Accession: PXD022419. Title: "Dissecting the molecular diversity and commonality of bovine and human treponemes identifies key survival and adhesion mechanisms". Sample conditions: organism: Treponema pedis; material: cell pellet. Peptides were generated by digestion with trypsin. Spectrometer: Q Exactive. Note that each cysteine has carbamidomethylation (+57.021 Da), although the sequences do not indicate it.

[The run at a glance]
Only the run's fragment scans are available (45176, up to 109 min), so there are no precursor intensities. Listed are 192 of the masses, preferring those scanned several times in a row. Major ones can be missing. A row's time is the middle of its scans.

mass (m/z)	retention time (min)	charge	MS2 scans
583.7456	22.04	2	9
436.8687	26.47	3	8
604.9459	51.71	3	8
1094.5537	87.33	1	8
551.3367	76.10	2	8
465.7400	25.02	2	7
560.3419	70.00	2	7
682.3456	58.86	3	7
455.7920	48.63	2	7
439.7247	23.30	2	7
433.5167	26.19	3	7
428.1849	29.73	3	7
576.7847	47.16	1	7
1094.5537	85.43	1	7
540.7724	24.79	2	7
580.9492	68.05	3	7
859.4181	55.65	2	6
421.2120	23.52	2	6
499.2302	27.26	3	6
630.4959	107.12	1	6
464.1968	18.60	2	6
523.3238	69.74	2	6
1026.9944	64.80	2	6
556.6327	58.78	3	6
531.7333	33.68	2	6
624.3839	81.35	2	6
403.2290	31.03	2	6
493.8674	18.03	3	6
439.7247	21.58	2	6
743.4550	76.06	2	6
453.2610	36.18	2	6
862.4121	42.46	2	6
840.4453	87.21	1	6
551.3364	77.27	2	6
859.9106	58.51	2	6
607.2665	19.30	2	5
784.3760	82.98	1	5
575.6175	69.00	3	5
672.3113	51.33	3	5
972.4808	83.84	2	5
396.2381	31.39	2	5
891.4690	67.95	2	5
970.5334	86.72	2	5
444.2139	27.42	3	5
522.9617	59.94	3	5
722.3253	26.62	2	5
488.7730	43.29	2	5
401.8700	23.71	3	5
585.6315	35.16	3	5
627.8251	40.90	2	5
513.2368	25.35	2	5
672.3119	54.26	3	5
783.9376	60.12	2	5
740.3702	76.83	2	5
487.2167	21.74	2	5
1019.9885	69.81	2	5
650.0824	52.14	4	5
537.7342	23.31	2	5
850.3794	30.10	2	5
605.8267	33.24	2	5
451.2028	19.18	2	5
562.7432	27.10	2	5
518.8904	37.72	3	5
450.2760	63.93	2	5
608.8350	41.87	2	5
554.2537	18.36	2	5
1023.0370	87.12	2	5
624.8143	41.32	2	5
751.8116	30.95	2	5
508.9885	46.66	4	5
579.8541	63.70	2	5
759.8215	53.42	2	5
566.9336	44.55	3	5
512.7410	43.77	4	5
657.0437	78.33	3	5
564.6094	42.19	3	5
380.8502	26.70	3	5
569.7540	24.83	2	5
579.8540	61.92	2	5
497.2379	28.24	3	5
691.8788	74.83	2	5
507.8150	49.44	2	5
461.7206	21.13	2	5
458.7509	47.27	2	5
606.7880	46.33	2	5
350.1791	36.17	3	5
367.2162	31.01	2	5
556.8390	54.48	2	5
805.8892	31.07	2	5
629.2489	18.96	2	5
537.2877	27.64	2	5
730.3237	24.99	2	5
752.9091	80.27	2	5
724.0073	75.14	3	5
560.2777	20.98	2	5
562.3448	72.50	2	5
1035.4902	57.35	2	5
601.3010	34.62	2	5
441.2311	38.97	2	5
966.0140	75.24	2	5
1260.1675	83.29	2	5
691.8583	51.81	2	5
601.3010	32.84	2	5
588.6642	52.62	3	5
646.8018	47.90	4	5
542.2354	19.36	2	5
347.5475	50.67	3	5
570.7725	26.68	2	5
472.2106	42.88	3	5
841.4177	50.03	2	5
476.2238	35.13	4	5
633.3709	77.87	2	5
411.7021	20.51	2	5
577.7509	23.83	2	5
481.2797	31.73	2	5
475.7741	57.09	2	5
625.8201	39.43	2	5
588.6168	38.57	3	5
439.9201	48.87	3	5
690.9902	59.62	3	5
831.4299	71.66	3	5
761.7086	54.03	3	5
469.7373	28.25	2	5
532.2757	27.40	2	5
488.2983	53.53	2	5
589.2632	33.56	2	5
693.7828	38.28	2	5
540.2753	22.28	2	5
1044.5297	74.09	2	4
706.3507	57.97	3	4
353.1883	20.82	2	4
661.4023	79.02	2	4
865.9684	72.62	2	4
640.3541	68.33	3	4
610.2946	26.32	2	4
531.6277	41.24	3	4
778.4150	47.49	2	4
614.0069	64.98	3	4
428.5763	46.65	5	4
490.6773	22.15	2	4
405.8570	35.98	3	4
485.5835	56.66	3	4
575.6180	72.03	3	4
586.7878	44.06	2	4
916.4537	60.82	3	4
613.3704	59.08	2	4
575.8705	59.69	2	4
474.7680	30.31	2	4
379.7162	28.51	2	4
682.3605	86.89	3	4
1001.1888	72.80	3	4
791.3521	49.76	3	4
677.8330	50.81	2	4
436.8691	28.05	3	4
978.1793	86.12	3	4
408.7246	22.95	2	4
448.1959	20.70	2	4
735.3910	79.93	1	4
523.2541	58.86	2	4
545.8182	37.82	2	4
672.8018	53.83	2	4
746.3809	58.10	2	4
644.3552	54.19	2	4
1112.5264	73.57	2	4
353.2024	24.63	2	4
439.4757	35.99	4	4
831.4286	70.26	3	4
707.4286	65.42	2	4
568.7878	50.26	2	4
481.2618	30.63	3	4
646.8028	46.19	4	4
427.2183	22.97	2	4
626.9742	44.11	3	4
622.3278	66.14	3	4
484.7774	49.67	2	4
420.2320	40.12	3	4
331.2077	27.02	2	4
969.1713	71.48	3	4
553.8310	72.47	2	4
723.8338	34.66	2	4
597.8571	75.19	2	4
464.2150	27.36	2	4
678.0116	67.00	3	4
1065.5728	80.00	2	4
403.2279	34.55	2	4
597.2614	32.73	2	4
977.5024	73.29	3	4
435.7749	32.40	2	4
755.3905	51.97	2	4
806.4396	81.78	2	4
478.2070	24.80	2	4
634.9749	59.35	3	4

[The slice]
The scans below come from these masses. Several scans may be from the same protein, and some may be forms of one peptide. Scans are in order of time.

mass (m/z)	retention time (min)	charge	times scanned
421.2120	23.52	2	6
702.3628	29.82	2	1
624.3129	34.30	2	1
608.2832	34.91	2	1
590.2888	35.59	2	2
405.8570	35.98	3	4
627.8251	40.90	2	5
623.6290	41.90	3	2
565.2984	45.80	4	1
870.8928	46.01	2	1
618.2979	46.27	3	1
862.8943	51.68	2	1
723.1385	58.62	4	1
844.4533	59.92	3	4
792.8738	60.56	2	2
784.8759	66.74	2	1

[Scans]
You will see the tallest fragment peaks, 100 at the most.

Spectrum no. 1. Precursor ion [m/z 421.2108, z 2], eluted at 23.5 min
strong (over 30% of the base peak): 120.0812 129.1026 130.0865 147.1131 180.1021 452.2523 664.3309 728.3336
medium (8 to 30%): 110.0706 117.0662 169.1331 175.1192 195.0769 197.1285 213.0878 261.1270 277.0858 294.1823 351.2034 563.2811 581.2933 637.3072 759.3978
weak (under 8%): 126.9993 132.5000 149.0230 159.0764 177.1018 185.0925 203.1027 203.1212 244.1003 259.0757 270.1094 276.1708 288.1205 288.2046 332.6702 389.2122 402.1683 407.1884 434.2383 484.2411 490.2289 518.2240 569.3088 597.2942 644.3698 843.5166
Sequence: IM(ox)ETGFK
ID confidence: 99%
Ion assignments:
* 120.0812 = imm F
* 129.1026 = y1-H2O
* 130.0865 = y1-NH3
* 147.1131 = y1
* 159.0764 = internal TG
* 197.1285 = b2-CH4SO
* 259.0757 = internal M(ox)E-H2O
* 261.1270 = b2
* 270.1094 = internal ETG-H2O
* 276.1708 = y2-H2O
* 277.0858 = internal M(ox)E
* 288.1205 = internal ETG
* 294.1823 = y2
* 351.2034 = y3
* 389.2122 = parent-CH4SO 2+
* 434.2383 = y4-H2O
* 452.2523 = y4
* 484.2411 = b5-CH4SO
* 563.2811 = y5-H2O
* 581.2933 = y5
* 664.3309 = y6-CH4SO
* 728.3336 = y6

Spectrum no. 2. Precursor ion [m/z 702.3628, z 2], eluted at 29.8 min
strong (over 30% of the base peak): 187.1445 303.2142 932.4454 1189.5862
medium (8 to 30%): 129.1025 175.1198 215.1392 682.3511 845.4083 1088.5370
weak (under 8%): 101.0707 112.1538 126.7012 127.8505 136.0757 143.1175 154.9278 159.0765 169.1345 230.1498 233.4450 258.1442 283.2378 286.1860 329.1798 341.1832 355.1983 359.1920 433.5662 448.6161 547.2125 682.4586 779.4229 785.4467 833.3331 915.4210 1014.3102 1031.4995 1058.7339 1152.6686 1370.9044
Sequence: TITGVSYYTDKR
ID confidence: 99%
Ion assignments:
* 136.0757 = imm Y
* 159.0765 = internal TG
* 175.1198 = y1
* 187.1445 = a2
* 215.1392 = b2
* 258.1442 = internal TGV
* 286.1860 = y2-NH3
* 303.2142 = y2
* 355.1983 = b4-H2O
* 682.3511 = y5
* 845.4083 = y6
* 915.4210 = y7-NH3
* 932.4454 = y7
* 1088.5370 = y9
* 1189.5862 = y10

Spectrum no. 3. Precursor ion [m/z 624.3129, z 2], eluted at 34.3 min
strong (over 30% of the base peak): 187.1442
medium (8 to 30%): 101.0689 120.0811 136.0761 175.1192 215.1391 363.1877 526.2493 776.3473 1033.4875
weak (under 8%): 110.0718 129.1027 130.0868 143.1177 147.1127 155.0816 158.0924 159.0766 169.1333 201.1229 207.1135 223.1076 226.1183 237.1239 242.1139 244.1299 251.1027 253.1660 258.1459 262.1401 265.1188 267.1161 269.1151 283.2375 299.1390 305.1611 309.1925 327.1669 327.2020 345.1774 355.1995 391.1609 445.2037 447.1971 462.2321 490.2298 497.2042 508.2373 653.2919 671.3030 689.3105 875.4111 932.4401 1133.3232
Relative to scan 2, the neutral mass is about 156.10 Da lighter. Shared peaks include scan 2's b2. Shifted by that mass: scan 2's y2 to 147.1127 (y1 here), y5 to 526.2493 (y4 here), y6 to 689.3105 (y5 here), y7 to 776.3473 (y6 here), y9 to 932.4401 (y8 here).
Sequence: TITGVSYYTDK
ID confidence: 99%
Ion assignments:
* 129.1027 = y1-H2O
* 130.0868 = y1-NH3
* 136.0761 = imm Y
* 147.1127 = y1
* 159.0766 = internal TG
* 187.1442 = a2
* 215.1391 = b2
* 223.1076 = internal SY-CO
* 237.1239 = internal YT-CO
* 244.1299 = y2-H2O
* 251.1027 = internal SY
* 258.1459 = internal TGV
* 262.1401 = y2
* 265.1188 = internal YT
* 345.1774 = y3-H2O
* 355.1995 = b4-H2O
* 363.1877 = y3
* 508.2373 = y4-H2O
* 526.2493 = y4
* 671.3030 = y5-H2O
* 689.3105 = y5
* 776.3473 = y6
* 875.4111 = y7
* 932.4401 = y8
* 1033.4875 = y9

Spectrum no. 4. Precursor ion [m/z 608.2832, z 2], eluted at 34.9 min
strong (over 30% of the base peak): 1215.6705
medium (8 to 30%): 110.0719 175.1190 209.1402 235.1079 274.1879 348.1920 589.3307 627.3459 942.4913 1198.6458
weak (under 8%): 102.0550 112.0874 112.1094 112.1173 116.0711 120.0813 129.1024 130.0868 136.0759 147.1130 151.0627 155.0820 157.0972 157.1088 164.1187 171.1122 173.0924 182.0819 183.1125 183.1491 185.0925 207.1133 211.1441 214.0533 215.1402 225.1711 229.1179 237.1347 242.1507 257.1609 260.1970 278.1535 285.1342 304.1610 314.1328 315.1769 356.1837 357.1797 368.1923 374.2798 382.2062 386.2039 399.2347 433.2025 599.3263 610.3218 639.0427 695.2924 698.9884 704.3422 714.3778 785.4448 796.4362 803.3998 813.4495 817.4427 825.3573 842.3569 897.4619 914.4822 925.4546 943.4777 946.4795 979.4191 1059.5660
Sequence: HVHFFDEER
ID confidence: 99%
Ion assignments:
* 102.0550 = imm E
* 110.0719 = imm H
* 112.0874 = imm R-NH3
* 120.0813 = imm F
* 157.1088 = y1-H2O
* 175.1190 = y1
* 209.1402 = a2
* 237.1347 = b2
* 304.1610 = y2
* 356.1837 = b3-H2O
* 433.2025 = y3
* 695.2924 = y5
* 825.3573 = y6-NH3
* 842.3569 = y6
* 979.4191 = y7
Probably co-isolated: RLEIDSVEVR (2+), giving y2 274.1879, b3 399.2347, y5 589.3307, b5 627.3459, b6 714.3778, y7 817.4427, b8 942.4913, y8 946.4795, y9 1059.5660

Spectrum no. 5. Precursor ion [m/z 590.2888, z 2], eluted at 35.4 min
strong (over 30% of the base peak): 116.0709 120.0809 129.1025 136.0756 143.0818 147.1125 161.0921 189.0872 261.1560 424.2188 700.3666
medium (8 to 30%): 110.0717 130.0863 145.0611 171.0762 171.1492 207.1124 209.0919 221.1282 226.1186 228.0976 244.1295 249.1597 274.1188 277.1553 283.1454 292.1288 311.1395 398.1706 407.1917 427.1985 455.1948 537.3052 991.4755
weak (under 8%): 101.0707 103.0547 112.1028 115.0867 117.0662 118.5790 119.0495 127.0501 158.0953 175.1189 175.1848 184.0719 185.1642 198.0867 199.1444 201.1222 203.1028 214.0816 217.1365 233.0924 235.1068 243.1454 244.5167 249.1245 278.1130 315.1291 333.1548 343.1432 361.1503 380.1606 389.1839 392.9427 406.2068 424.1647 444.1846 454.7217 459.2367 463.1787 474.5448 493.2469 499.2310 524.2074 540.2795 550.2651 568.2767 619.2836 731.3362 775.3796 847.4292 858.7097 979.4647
Sequence: TSGSFYIYNK
ID confidence: 99%
Ion assignments:
* 117.0662 = internal SG-CO
* 120.0809 = imm F
* 127.0501 = internal SG-H2O
* 129.1025 = y1-H2O
* 130.0863 = y1-NH3
* 136.0756 = imm Y
* 145.0611 = internal SG
* 147.1125 = y1
* 161.0921 = a2
* 171.0762 = b2-H2O
* 189.0872 = b2
* 207.1124 = internal SF-CO
* 228.0976 = b3-H2O
* 235.1068 = internal SF
* 243.1454 = y2-H2O
* 244.1295 = y2-NH3
* 249.1597 = internal YI-CO
* 261.1560 = y2
* 274.1188 = internal GSF-H2O
* 277.1553 = internal YI
* 278.1130 = internal YN
* 283.1454 = internal FY-CO
* 292.1288 = internal GSF
* 311.1395 = internal FY
* 315.1291 = b4-H2O
* 380.1606 = internal SFY-H2O
* 398.1706 = internal SFY
* 406.2068 = y3-H2O
* 407.1917 = y3-NH3
* 424.2188 = y3
* 455.1948 = internal GSFY
* 537.3052 = y4
* 700.3666 = y5
* 847.4292 = y6

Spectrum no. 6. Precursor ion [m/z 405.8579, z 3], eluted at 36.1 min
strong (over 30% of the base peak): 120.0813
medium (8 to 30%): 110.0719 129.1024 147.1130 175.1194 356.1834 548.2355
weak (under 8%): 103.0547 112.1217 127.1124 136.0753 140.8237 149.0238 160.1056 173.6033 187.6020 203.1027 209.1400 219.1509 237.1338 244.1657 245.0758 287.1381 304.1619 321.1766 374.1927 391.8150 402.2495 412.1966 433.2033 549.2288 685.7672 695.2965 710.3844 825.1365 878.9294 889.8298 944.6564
Same neutral mass as scan 4, in a different charge state. The peaks in common include scan 4's b2, y1, y2, y3 and y5.
Sequence: HVHFFDEER
ID confidence: 99%
Ion assignments:
* 110.0719 = imm H
* 120.0813 = imm F
* 175.1194 = y1
* 187.6020 = b3 2+
* 209.1400 = a2
* 237.1338 = b2
* 245.0758 = internal DE
* 287.1381 = y2-NH3
* 304.1619 = y2
* 356.1834 = b3-H2O
* 374.1927 = b3
* 433.2033 = y3
* 548.2355 = y4
* 695.2965 = y5

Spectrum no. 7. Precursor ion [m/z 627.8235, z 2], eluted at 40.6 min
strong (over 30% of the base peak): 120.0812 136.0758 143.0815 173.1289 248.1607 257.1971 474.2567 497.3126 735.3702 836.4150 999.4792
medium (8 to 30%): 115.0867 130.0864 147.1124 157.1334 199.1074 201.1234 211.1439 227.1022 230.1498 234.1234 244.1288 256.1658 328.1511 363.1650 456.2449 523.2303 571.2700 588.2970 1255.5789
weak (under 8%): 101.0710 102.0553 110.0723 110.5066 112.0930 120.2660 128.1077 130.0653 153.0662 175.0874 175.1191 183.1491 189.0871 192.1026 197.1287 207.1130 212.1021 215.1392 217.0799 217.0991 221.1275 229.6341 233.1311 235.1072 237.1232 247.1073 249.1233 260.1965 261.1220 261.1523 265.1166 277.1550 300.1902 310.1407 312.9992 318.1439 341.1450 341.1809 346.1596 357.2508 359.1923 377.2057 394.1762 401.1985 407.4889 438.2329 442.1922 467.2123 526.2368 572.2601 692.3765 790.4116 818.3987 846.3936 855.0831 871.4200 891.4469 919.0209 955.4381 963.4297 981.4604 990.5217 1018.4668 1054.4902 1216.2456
Sequence: AALYTFNPETK
ID confidence: 99%
Ion assignments:
* 102.0553 = imm E
* 115.0867 = a2
* 120.0812 = imm F
* 130.0864 = y1-NH3
* 136.0758 = imm Y
* 143.0815 = b2
* 147.1124 = y1
* 199.1074 = internal PE-CO
* 212.1021 = internal NP
* 221.1275 = internal TF-CO
* 227.1022 = internal PE
* 230.1498 = y2-H2O
* 237.1232 = internal YT-CO
* 247.1073 = internal YT-H2O
* 248.1607 = y2
* 249.1233 = internal TF
* 256.1658 = b3
* 265.1166 = internal YT
* 277.1550 = internal LY
* 310.1407 = internal PET-H2O
* 328.1511 = internal PET
* 341.1450 = internal NPE
* 359.1923 = y3-H2O
* 363.1650 = internal TFN
* 377.2057 = y3
* 442.1922 = internal NPET
* 456.2449 = y4-H2O
* 474.2567 = y4
* 571.2700 = y5-NH3
* 588.2970 = y5
* 735.3702 = y6
* 818.3987 = y7-H2O
* 836.4150 = y7
* 981.4604 = y8-H2O
* 999.4792 = y8

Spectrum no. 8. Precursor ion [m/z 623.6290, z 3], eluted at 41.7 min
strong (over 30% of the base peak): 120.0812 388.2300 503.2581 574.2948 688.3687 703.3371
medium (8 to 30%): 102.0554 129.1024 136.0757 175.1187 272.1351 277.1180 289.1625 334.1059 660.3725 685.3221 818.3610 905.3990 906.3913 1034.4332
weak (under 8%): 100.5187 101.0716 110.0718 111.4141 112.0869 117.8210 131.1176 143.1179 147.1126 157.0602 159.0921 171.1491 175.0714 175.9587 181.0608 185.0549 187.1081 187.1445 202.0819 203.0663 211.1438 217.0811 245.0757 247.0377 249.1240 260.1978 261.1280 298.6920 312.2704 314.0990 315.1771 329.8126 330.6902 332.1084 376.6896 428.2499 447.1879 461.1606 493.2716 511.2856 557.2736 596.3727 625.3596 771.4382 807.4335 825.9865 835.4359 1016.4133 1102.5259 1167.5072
Sequence: KLGEM(ox)IFESDEADVNR
ID confidence: 99%
Ion assignments:
* 102.0554 = imm E
* 112.0869 = imm R-NH3
* 120.0812 = imm F
* 175.0714 = internal SD-CO
* 175.1187 = y1
* 185.0549 = internal SD-H2O
* 203.0663 = internal SD
* 217.0811 = internal ES
* 245.0757 = internal DE
* 249.1240 = internal FE-CO
* 261.1280 = internal M(ox)I
* 272.1351 = y2-NH3
* 277.1180 = internal FE
* 289.1625 = y2
* 314.0990 = internal ESD-H2O
* 332.1084 = internal ESD
* 334.1059 = internal GEM(ox)
* 388.2300 = y3
* 428.2499 = b4
* 447.1879 = internal LGEM(ox)
* 503.2581 = y4
* 511.2856 = b5-CH4SO
* 557.2736 = b5-H2O
* 574.2948 = y5
* 660.3725 = a6
* 685.3221 = y6-H2O
* 688.3687 = b6
* 703.3371 = y6
* 771.4382 = b7-CH4SO
* 818.3610 = y7
* 835.4359 = b7
* 905.3990 = y8
* 1034.4332 = y9

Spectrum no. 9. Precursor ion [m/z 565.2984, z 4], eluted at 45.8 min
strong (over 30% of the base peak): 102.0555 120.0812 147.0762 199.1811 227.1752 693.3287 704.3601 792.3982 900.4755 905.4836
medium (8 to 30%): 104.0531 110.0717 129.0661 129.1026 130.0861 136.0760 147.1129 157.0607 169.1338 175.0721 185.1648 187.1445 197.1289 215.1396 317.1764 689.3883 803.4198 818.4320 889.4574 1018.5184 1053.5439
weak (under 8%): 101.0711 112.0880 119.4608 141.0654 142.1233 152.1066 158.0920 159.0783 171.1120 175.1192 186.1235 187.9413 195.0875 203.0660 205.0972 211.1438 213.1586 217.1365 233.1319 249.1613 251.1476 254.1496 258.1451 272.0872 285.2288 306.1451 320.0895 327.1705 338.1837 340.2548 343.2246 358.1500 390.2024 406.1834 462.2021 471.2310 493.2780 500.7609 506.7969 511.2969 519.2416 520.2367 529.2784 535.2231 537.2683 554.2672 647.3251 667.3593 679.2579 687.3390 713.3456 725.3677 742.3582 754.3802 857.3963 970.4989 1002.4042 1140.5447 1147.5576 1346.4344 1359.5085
Sequence: SSDGLTIHGYLTLPVGKENEK
ID confidence: 90%
Ion assignments:
* 102.0555 = imm E
* 110.0717 = imm H
* 129.1026 = y1-H2O
* 130.0861 = y1-NH3
* 136.0760 = imm Y
* 147.0762 = a2
* 147.1129 = y1
* 157.0607 = b2-H2O
* 175.0721 = b2
* 254.1496 = internal PVG
* 258.1451 = y2-H2O
* 272.0872 = b3-H2O
* 358.1500 = internal HGY
* 390.2024 = y3
* 519.2416 = y4
* 647.3251 = y5
* 687.3390 = y6-NH3
* 704.3601 = y6
* 803.4198 = y7
* 900.4755 = y8

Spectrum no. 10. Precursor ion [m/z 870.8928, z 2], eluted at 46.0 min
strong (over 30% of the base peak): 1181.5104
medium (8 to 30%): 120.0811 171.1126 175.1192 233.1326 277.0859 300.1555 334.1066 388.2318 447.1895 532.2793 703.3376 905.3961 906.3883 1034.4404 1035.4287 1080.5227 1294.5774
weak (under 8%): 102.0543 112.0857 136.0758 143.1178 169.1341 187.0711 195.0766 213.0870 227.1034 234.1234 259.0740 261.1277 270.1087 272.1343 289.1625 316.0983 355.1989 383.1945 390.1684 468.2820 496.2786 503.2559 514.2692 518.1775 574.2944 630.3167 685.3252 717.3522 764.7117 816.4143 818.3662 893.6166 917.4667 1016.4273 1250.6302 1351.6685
Against scan 8, the neutral mass is about 128.09 Da lighter. The peaks in common include scan 8's y2, y3, y4, y5, y6, y7, y8 and y9. Moved by the same mass: scan 8's b4 to 300.1555 (b3 here).
Sequence: LGEM(ox)IFESDEADVNR
ID confidence: 99%
Ion assignments:
* 102.0543 = imm E
* 112.0857 = imm R-NH3
* 120.0811 = imm F
* 143.1178 = a2
* 171.1126 = b2
* 175.1192 = y1
* 187.0711 = internal GE
* 233.1326 = internal M(ox)I-CO
* 259.0740 = internal EM(ox)-H2O
* 261.1277 = internal M(ox)I
* 272.1343 = y2-NH3
* 277.0859 = internal EM(ox)
* 289.1625 = y2
* 300.1555 = b3
* 316.0983 = internal GEM(ox)-H2O
* 334.1066 = internal GEM(ox)
* 383.1945 = b4-CH4SO
* 388.2318 = y3
* 390.1684 = internal EM(ox)I
* 447.1895 = b4
* 496.2786 = b5-CH4SO
* 503.2559 = y4
* 574.2944 = y5
* 685.3252 = y6-H2O
* 703.3376 = y6
* 818.3662 = y7
* 905.3961 = y8
* 1016.4273 = y9-H2O
* 1034.4404 = y9
* 1181.5104 = y10

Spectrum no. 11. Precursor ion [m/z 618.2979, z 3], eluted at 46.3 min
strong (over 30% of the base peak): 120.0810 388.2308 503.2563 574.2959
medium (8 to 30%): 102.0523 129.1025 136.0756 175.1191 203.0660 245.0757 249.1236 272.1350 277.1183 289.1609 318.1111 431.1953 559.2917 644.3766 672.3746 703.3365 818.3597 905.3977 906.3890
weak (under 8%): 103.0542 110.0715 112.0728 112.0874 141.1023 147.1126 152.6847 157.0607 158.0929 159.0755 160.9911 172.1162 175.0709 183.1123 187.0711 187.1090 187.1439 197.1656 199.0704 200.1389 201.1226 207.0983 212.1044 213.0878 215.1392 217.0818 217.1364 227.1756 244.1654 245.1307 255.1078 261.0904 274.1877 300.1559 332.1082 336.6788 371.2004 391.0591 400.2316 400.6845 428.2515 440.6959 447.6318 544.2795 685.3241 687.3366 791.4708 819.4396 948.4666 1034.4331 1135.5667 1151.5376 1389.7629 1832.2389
Relative to scan 8, the neutral mass is about 15.99 Da lighter. The peaks in common include scan 8's y2, y3, y4, y5, y6, y7, y8 and y9. Moved by the same mass: scan 8's b6 to 672.3746, b7 to 819.4396.
Sequence: KLGEMIFESDEADVNR
ID confidence: 99%
Ion assignments:
* 112.0874 = imm R-NH3
* 120.0810 = imm F
* 141.1023 = b3-H2O 2+
* 158.0929 = y1-NH3
* 159.0755 = internal GE-CO
* 175.0709 = internal SD-CO
* 175.1191 = y1
* 187.0711 = internal GE
* 199.0704 = internal ES-H2O
* 203.0660 = internal SD
* 217.0818 = internal ES
* 217.1364 = internal MI-CO
* 245.0757 = internal DE
* 245.1307 = internal MI
* 249.1236 = internal FE-CO
* 261.0904 = internal EM
* 272.1350 = y2-NH3
* 277.1183 = internal FE
* 289.1609 = y2
* 300.1559 = internal LGE
* 318.1111 = internal GEM
* 332.1082 = internal ESD
* 371.2004 = y3-NH3
* 388.2308 = y3
* 400.6845 = y7-H2O 2+
* 428.2515 = b4
* 431.1953 = internal LGEM
* 503.2563 = y4
* 559.2917 = b5
* 574.2959 = y5
* 644.3766 = a6
* 672.3746 = b6
* 685.3241 = y6-H2O
* 703.3365 = y6
* 818.3597 = y7
* 819.4396 = b7
* 905.3977 = y8
* 1034.4331 = y9

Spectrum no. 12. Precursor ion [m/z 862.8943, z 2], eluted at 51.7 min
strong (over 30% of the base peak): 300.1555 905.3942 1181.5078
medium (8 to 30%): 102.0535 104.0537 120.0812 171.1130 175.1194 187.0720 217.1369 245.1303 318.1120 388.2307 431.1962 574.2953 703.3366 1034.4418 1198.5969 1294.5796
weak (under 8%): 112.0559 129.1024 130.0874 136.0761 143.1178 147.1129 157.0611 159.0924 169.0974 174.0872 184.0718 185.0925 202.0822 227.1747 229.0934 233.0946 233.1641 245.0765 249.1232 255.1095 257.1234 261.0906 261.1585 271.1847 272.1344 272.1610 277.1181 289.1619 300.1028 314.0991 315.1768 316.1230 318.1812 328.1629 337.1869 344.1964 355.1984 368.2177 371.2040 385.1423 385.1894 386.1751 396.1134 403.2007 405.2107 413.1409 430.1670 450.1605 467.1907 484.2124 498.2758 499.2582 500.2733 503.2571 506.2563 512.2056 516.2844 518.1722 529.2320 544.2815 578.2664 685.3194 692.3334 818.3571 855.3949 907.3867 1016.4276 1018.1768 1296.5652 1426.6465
Against scan 10, this peptide measures about 16.00 Da lighter. The peaks in common include scan 10's y3, y4, y5, y6, y7, y8, y9 and y10. Shifted by that mass: scan 10's b4 to 431.1962.
Sequence: LGEMIFESDEADVNR
ID confidence: 99%
Ion assignments:
* 102.0535 = imm E
* 104.0537 = imm M
* 120.0812 = imm F
* 143.1178 = a2
* 171.1130 = b2
* 175.1194 = y1
* 187.0720 = internal GE
* 217.1369 = internal MI-CO
* 233.0946 = internal EM-CO
* 233.1641 = internal IF-CO
* 245.0765 = internal DE
* 245.1303 = internal MI
* 249.1232 = internal FE-CO
* 261.0906 = internal EM
* 261.1585 = internal IF
* 272.1344 = y2-NH3
* 272.1610 = a3
* 277.1181 = internal FE
* 289.1619 = y2
* 300.1028 = internal GEM-H2O
* 300.1555 = b3
* 318.1120 = internal GEM
* 371.2040 = y3-NH3
* 388.2307 = y3
* 403.2007 = a4
* 431.1962 = b4
* 503.2571 = y4
* 516.2844 = a5
* 544.2815 = b5
* 574.2953 = y5
* 703.3366 = y6
* 818.3571 = y7
* 905.3942 = y8
* 1016.4276 = y9-H2O
* 1034.4418 = y9
* 1181.5078 = y10

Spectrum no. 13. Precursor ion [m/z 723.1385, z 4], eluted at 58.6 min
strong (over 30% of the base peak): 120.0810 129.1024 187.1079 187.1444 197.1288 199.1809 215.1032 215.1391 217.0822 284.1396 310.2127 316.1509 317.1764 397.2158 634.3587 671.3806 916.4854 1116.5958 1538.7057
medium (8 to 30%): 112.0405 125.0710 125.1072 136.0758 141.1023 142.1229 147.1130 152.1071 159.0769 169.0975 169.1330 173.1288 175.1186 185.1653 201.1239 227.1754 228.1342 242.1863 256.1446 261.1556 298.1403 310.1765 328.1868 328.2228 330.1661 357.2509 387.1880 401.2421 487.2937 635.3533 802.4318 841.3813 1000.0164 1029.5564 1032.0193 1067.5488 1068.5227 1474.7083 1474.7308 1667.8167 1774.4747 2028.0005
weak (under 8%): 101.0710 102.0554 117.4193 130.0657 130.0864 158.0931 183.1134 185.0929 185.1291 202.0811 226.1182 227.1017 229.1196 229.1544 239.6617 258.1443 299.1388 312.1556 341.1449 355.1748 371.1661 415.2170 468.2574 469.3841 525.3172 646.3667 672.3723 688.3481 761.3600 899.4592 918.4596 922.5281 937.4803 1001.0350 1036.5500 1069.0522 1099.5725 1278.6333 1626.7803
Sequence: LTLLTDVAPWIKPENMASM(ox)KPVQYK
ID confidence: 50%
Competing matches: LTLLTDVAPWIKPENM(ox)ASMKPVQYK - 35%
Ion assignments (top candidate):
* 101.0710 = imm Q
* 102.0554 = imm E
* 129.1024 = y1-H2O
* 130.0864 = y1-NH3
* 136.0758 = imm Y
* 147.1130 = y1
* 187.1444 = a2
* 197.1288 = b2-H2O
* 215.1391 = b2
* 298.1403 = internal TDV-H2O
* 310.1765 = y2
* 310.2127 = b3-H2O
* 312.1556 = internal LTD-H2O
* 316.1509 = internal TDV
* 328.2228 = b3
* 330.1661 = internal LTD
* 341.1449 = internal PEN
* 355.1748 = internal APW
* 387.1880 = internal TDVA
* 468.2574 = internal APWI
* 525.3172 = internal PWIK
* 634.3587 = y5
* 688.3481 = y17 3+
* 761.3600 = y13-NH3 2+
* 1032.0193 = y17 2+
* 1067.5488 = y9
* 1474.7308 = y13-CH4SO
* 1538.7057 = y13
Probably co-isolated: DVISINSLDNVVR (2+), giving y1 175.1186, b2 215.1032, b3 328.1868, b4 415.2170, y8 916.4854, y10 1116.5958

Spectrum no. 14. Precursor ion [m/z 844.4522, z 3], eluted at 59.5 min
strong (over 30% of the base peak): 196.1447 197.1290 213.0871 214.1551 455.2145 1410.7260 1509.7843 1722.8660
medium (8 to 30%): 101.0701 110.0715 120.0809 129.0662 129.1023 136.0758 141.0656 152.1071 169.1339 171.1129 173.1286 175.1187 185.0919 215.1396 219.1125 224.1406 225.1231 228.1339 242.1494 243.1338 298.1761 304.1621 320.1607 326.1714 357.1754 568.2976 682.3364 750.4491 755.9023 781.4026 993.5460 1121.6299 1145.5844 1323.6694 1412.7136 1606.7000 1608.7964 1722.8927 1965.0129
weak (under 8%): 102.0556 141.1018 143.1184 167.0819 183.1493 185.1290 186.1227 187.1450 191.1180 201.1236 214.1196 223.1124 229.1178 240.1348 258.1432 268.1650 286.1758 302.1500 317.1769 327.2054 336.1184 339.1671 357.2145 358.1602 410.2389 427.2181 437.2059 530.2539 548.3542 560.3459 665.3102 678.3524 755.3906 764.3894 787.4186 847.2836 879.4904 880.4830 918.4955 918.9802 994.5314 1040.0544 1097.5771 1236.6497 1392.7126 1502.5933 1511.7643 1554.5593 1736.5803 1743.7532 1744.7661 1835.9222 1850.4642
Sequence: QLPDIEINVVSSDKNETTFIIR
ID confidence: 90%
Competing matches: QLDPIEINVVSSDKNETTFIIR - 5%
Ion assignments (top candidate):
* 101.0701 = a1
* 102.0556 = imm E
* 120.0809 = imm F
* 175.1187 = y1
* 214.1551 = a2
* 224.1406 = b2-H2O
* 225.1231 = b2-NH3
* 242.1494 = b2
* 268.1650 = internal VVS-H2O
* 286.1758 = internal VVS
* 326.1714 = internal LPD
* 339.1671 = internal EIN-H2O
* 357.1754 = internal EIN
* 358.1602 = internal DIE
* 437.2059 = b4-NH3
* 455.2145 = internal PDIE
* 548.3542 = y4
* 568.2976 = internal PDIEI
* 678.3524 = b6-H2O
* 682.3364 = internal PDIEIN
* 750.4491 = y6
* 755.3906 = y13 2+
* 879.4904 = y7
* 918.4955 = y16 2+
* 993.5460 = y8
* 1121.6299 = b10
* 1145.5844 = y20 2+
* 1236.6497 = y10
* 1323.6694 = y11
* 1392.7126 = b13-H2O
* 1410.7260 = b13
* 1509.7843 = y13
* 1722.8927 = y15
* 1965.0129 = y17

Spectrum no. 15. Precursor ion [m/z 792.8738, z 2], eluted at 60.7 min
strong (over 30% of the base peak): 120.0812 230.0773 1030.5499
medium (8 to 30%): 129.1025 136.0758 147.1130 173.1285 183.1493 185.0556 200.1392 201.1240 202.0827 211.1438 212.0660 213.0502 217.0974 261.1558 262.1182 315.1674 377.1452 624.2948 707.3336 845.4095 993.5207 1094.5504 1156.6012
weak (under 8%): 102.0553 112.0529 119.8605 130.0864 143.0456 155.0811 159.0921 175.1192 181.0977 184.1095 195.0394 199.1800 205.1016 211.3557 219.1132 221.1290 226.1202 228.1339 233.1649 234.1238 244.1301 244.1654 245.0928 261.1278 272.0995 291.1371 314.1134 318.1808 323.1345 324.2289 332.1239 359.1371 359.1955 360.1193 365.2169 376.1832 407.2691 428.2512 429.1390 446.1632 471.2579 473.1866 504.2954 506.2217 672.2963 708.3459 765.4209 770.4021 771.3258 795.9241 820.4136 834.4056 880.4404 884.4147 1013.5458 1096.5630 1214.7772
Sequence: DNFNPLLM(ox)TFDNK
ID confidence: 99%
Ion assignments:
* 120.0812 = imm F
* 129.1025 = y1-H2O
* 130.0864 = y1-NH3
* 147.1130 = y1
* 183.1493 = internal PL-CO
* 202.0827 = a2
* 211.1438 = internal PL
* 212.0660 = b2-H2O
* 213.0502 = b2-NH3
* 230.0773 = b2
* 234.1238 = internal NF-CO
* 244.1301 = y2-NH3
* 261.1278 = internal LM(ox)
* 261.1558 = y2
* 262.1182 = internal NF
* 324.2289 = internal PLL
* 359.1371 = b3-H2O
* 360.1193 = b3-NH3
* 376.1832 = y3
* 377.1452 = b3
* 506.2217 = y4-NH3
* 624.2948 = y5
* 707.3336 = y6-CH4SO
* 771.3258 = y6
* 820.4136 = y7-CH4SO
* 884.4147 = y7
* 1030.5499 = y9-CH4SO
* 1094.5504 = y9

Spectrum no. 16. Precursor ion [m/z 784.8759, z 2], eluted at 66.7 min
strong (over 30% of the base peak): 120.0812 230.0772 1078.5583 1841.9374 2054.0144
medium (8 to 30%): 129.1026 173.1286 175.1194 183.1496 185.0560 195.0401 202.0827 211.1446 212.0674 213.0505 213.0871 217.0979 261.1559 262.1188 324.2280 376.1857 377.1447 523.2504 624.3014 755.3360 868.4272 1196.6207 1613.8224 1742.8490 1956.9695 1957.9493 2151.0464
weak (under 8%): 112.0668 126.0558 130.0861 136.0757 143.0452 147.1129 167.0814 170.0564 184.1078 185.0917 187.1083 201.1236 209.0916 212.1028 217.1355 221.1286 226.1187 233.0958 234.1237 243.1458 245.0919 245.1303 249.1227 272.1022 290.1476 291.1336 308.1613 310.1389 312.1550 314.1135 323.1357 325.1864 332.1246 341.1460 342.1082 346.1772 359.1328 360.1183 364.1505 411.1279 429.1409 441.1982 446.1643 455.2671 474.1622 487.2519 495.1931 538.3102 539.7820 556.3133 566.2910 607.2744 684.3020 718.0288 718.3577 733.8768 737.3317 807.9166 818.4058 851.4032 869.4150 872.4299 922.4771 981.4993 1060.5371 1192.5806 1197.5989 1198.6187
Compared with scan 15, this peptide measures about 16.00 Da lighter. Recurring here: scan 15's b2, b3, y1, y2, y3 and y5. Moved by the same mass: scan 15's y6 to 755.3360, y7 to 868.4272, y9 to 1078.5583.
Sequence: DNFNPLLMTFDNK
ID confidence: 99%
Ion assignments:
* 120.0812 = imm F
* 129.1026 = y1-H2O
* 130.0861 = y1-NH3
* 147.1129 = y1
* 202.0827 = a2
* 212.0674 = b2-H2O
* 213.0505 = b2-NH3
* 230.0772 = b2
* 243.1458 = y2-H2O
* 261.1559 = y2
* 324.2280 = internal PLL
* 325.1864 = internal NPL
* 346.1772 = internal LMT
* 359.1328 = b3-H2O
* 360.1183 = b3-NH3
* 364.1505 = internal TFD
* 376.1857 = y3
* 377.1447 = b3
* 455.2671 = internal PLLM
* 474.1622 = b4-NH3
* 495.1931 = internal MTFD
* 523.2504 = y4
* 539.7820 = y9 2+
* 556.3133 = internal PLLMT
* 607.2744 = y5-NH3
* 624.3014 = y5
* 684.3020 = b6-NH3
* 718.3577 = y12-H2O 2+
* 737.3317 = y6-H2O
* 755.3360 = y6
* 851.4032 = y7-NH3
* 868.4272 = y7
* 981.4993 = y8
* 1060.5371 = y9-H2O
* 1078.5583 = y9

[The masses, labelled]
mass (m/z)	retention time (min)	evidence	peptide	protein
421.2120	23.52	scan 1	IM(ox)ETGFK	Peptidase S9 prolyl oligopeptidase active sitedomain-containing protein (S6A4T1)
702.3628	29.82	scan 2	TITGVSYYTDKR	Peptidase S9 prolyl oligopeptidase active sitedomain-containing protein (S6A4T1)
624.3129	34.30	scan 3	TITGVSYYTDK	Peptidase S9 prolyl oligopeptidase active sitedomain-containing protein (S6A4T1)
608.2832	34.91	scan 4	HVHFFDEER	Peptidase S9 prolyl oligopeptidase active sitedomain-containing protein (S6A4T1)
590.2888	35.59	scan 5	TSGSFYIYNK	Peptidase S9 prolyl oligopeptidase active sitedomain-containing protein (S6A4T1)
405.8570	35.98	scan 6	HVHFFDEER	Peptidase S9 prolyl oligopeptidase active sitedomain-containing protein (S6A4T1)
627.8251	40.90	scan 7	AALYTFNPETK	Peptidase S9 prolyl oligopeptidase active sitedomain-containing protein (S6A4T1)
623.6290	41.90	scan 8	KLGEM(ox)IFESDEADVNR	Peptidase S9 prolyl oligopeptidase active sitedomain-containing protein (S6A4T1)
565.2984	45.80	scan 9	SSDGLTIHGYLTLPVGKENEK	Peptidase S9 prolyl oligopeptidase active sitedomain-containing protein (S6A4T1)
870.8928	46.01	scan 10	LGEM(ox)IFESDEADVNR	Peptidase S9 prolyl oligopeptidase active sitedomain-containing protein (S6A4T1)
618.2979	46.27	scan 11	KLGEMIFESDEADVNR	Peptidase S9 prolyl oligopeptidase active sitedomain-containing protein (S6A4T1)
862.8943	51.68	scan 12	LGEMIFESDEADVNR	Peptidase S9 prolyl oligopeptidase active sitedomain-containing protein (S6A4T1)
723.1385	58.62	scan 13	LTLLTDVAPWIKPENMASM(ox)KPVQYK (site uncertain)	Peptidase S9 prolyl oligopeptidase active sitedomain-containing protein (S6A4T1)
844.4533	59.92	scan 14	QLPDIEINVVSSDKNETTFIIR	Peptidase S9 prolyl oligopeptidase active sitedomain-containing protein (S6A4T1)
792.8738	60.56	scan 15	DNFNPLLM(ox)TFDNK	Peptidase S9 prolyl oligopeptidase active sitedomain-containing protein (S6A4T1)
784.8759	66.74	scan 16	DNFNPLLMTFDNK	Peptidase S9 prolyl oligopeptidase active sitedomain-containing protein (S6A4T1)

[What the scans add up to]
- Scans 1, 2, 3, 4, 5, 6, 7, 8, 9, 10, 11, 12, 13, 14, 15 and 16: 12 peptides of Peptidase S9 prolyl oligopeptidase active sitedomain-containing protein (TPE_2272, S6A4T1, Treponema pedis). These scans cover residues 220-239, 252-278, 287-307, 317-338, 344-353 and 358-403 of its 634 residues.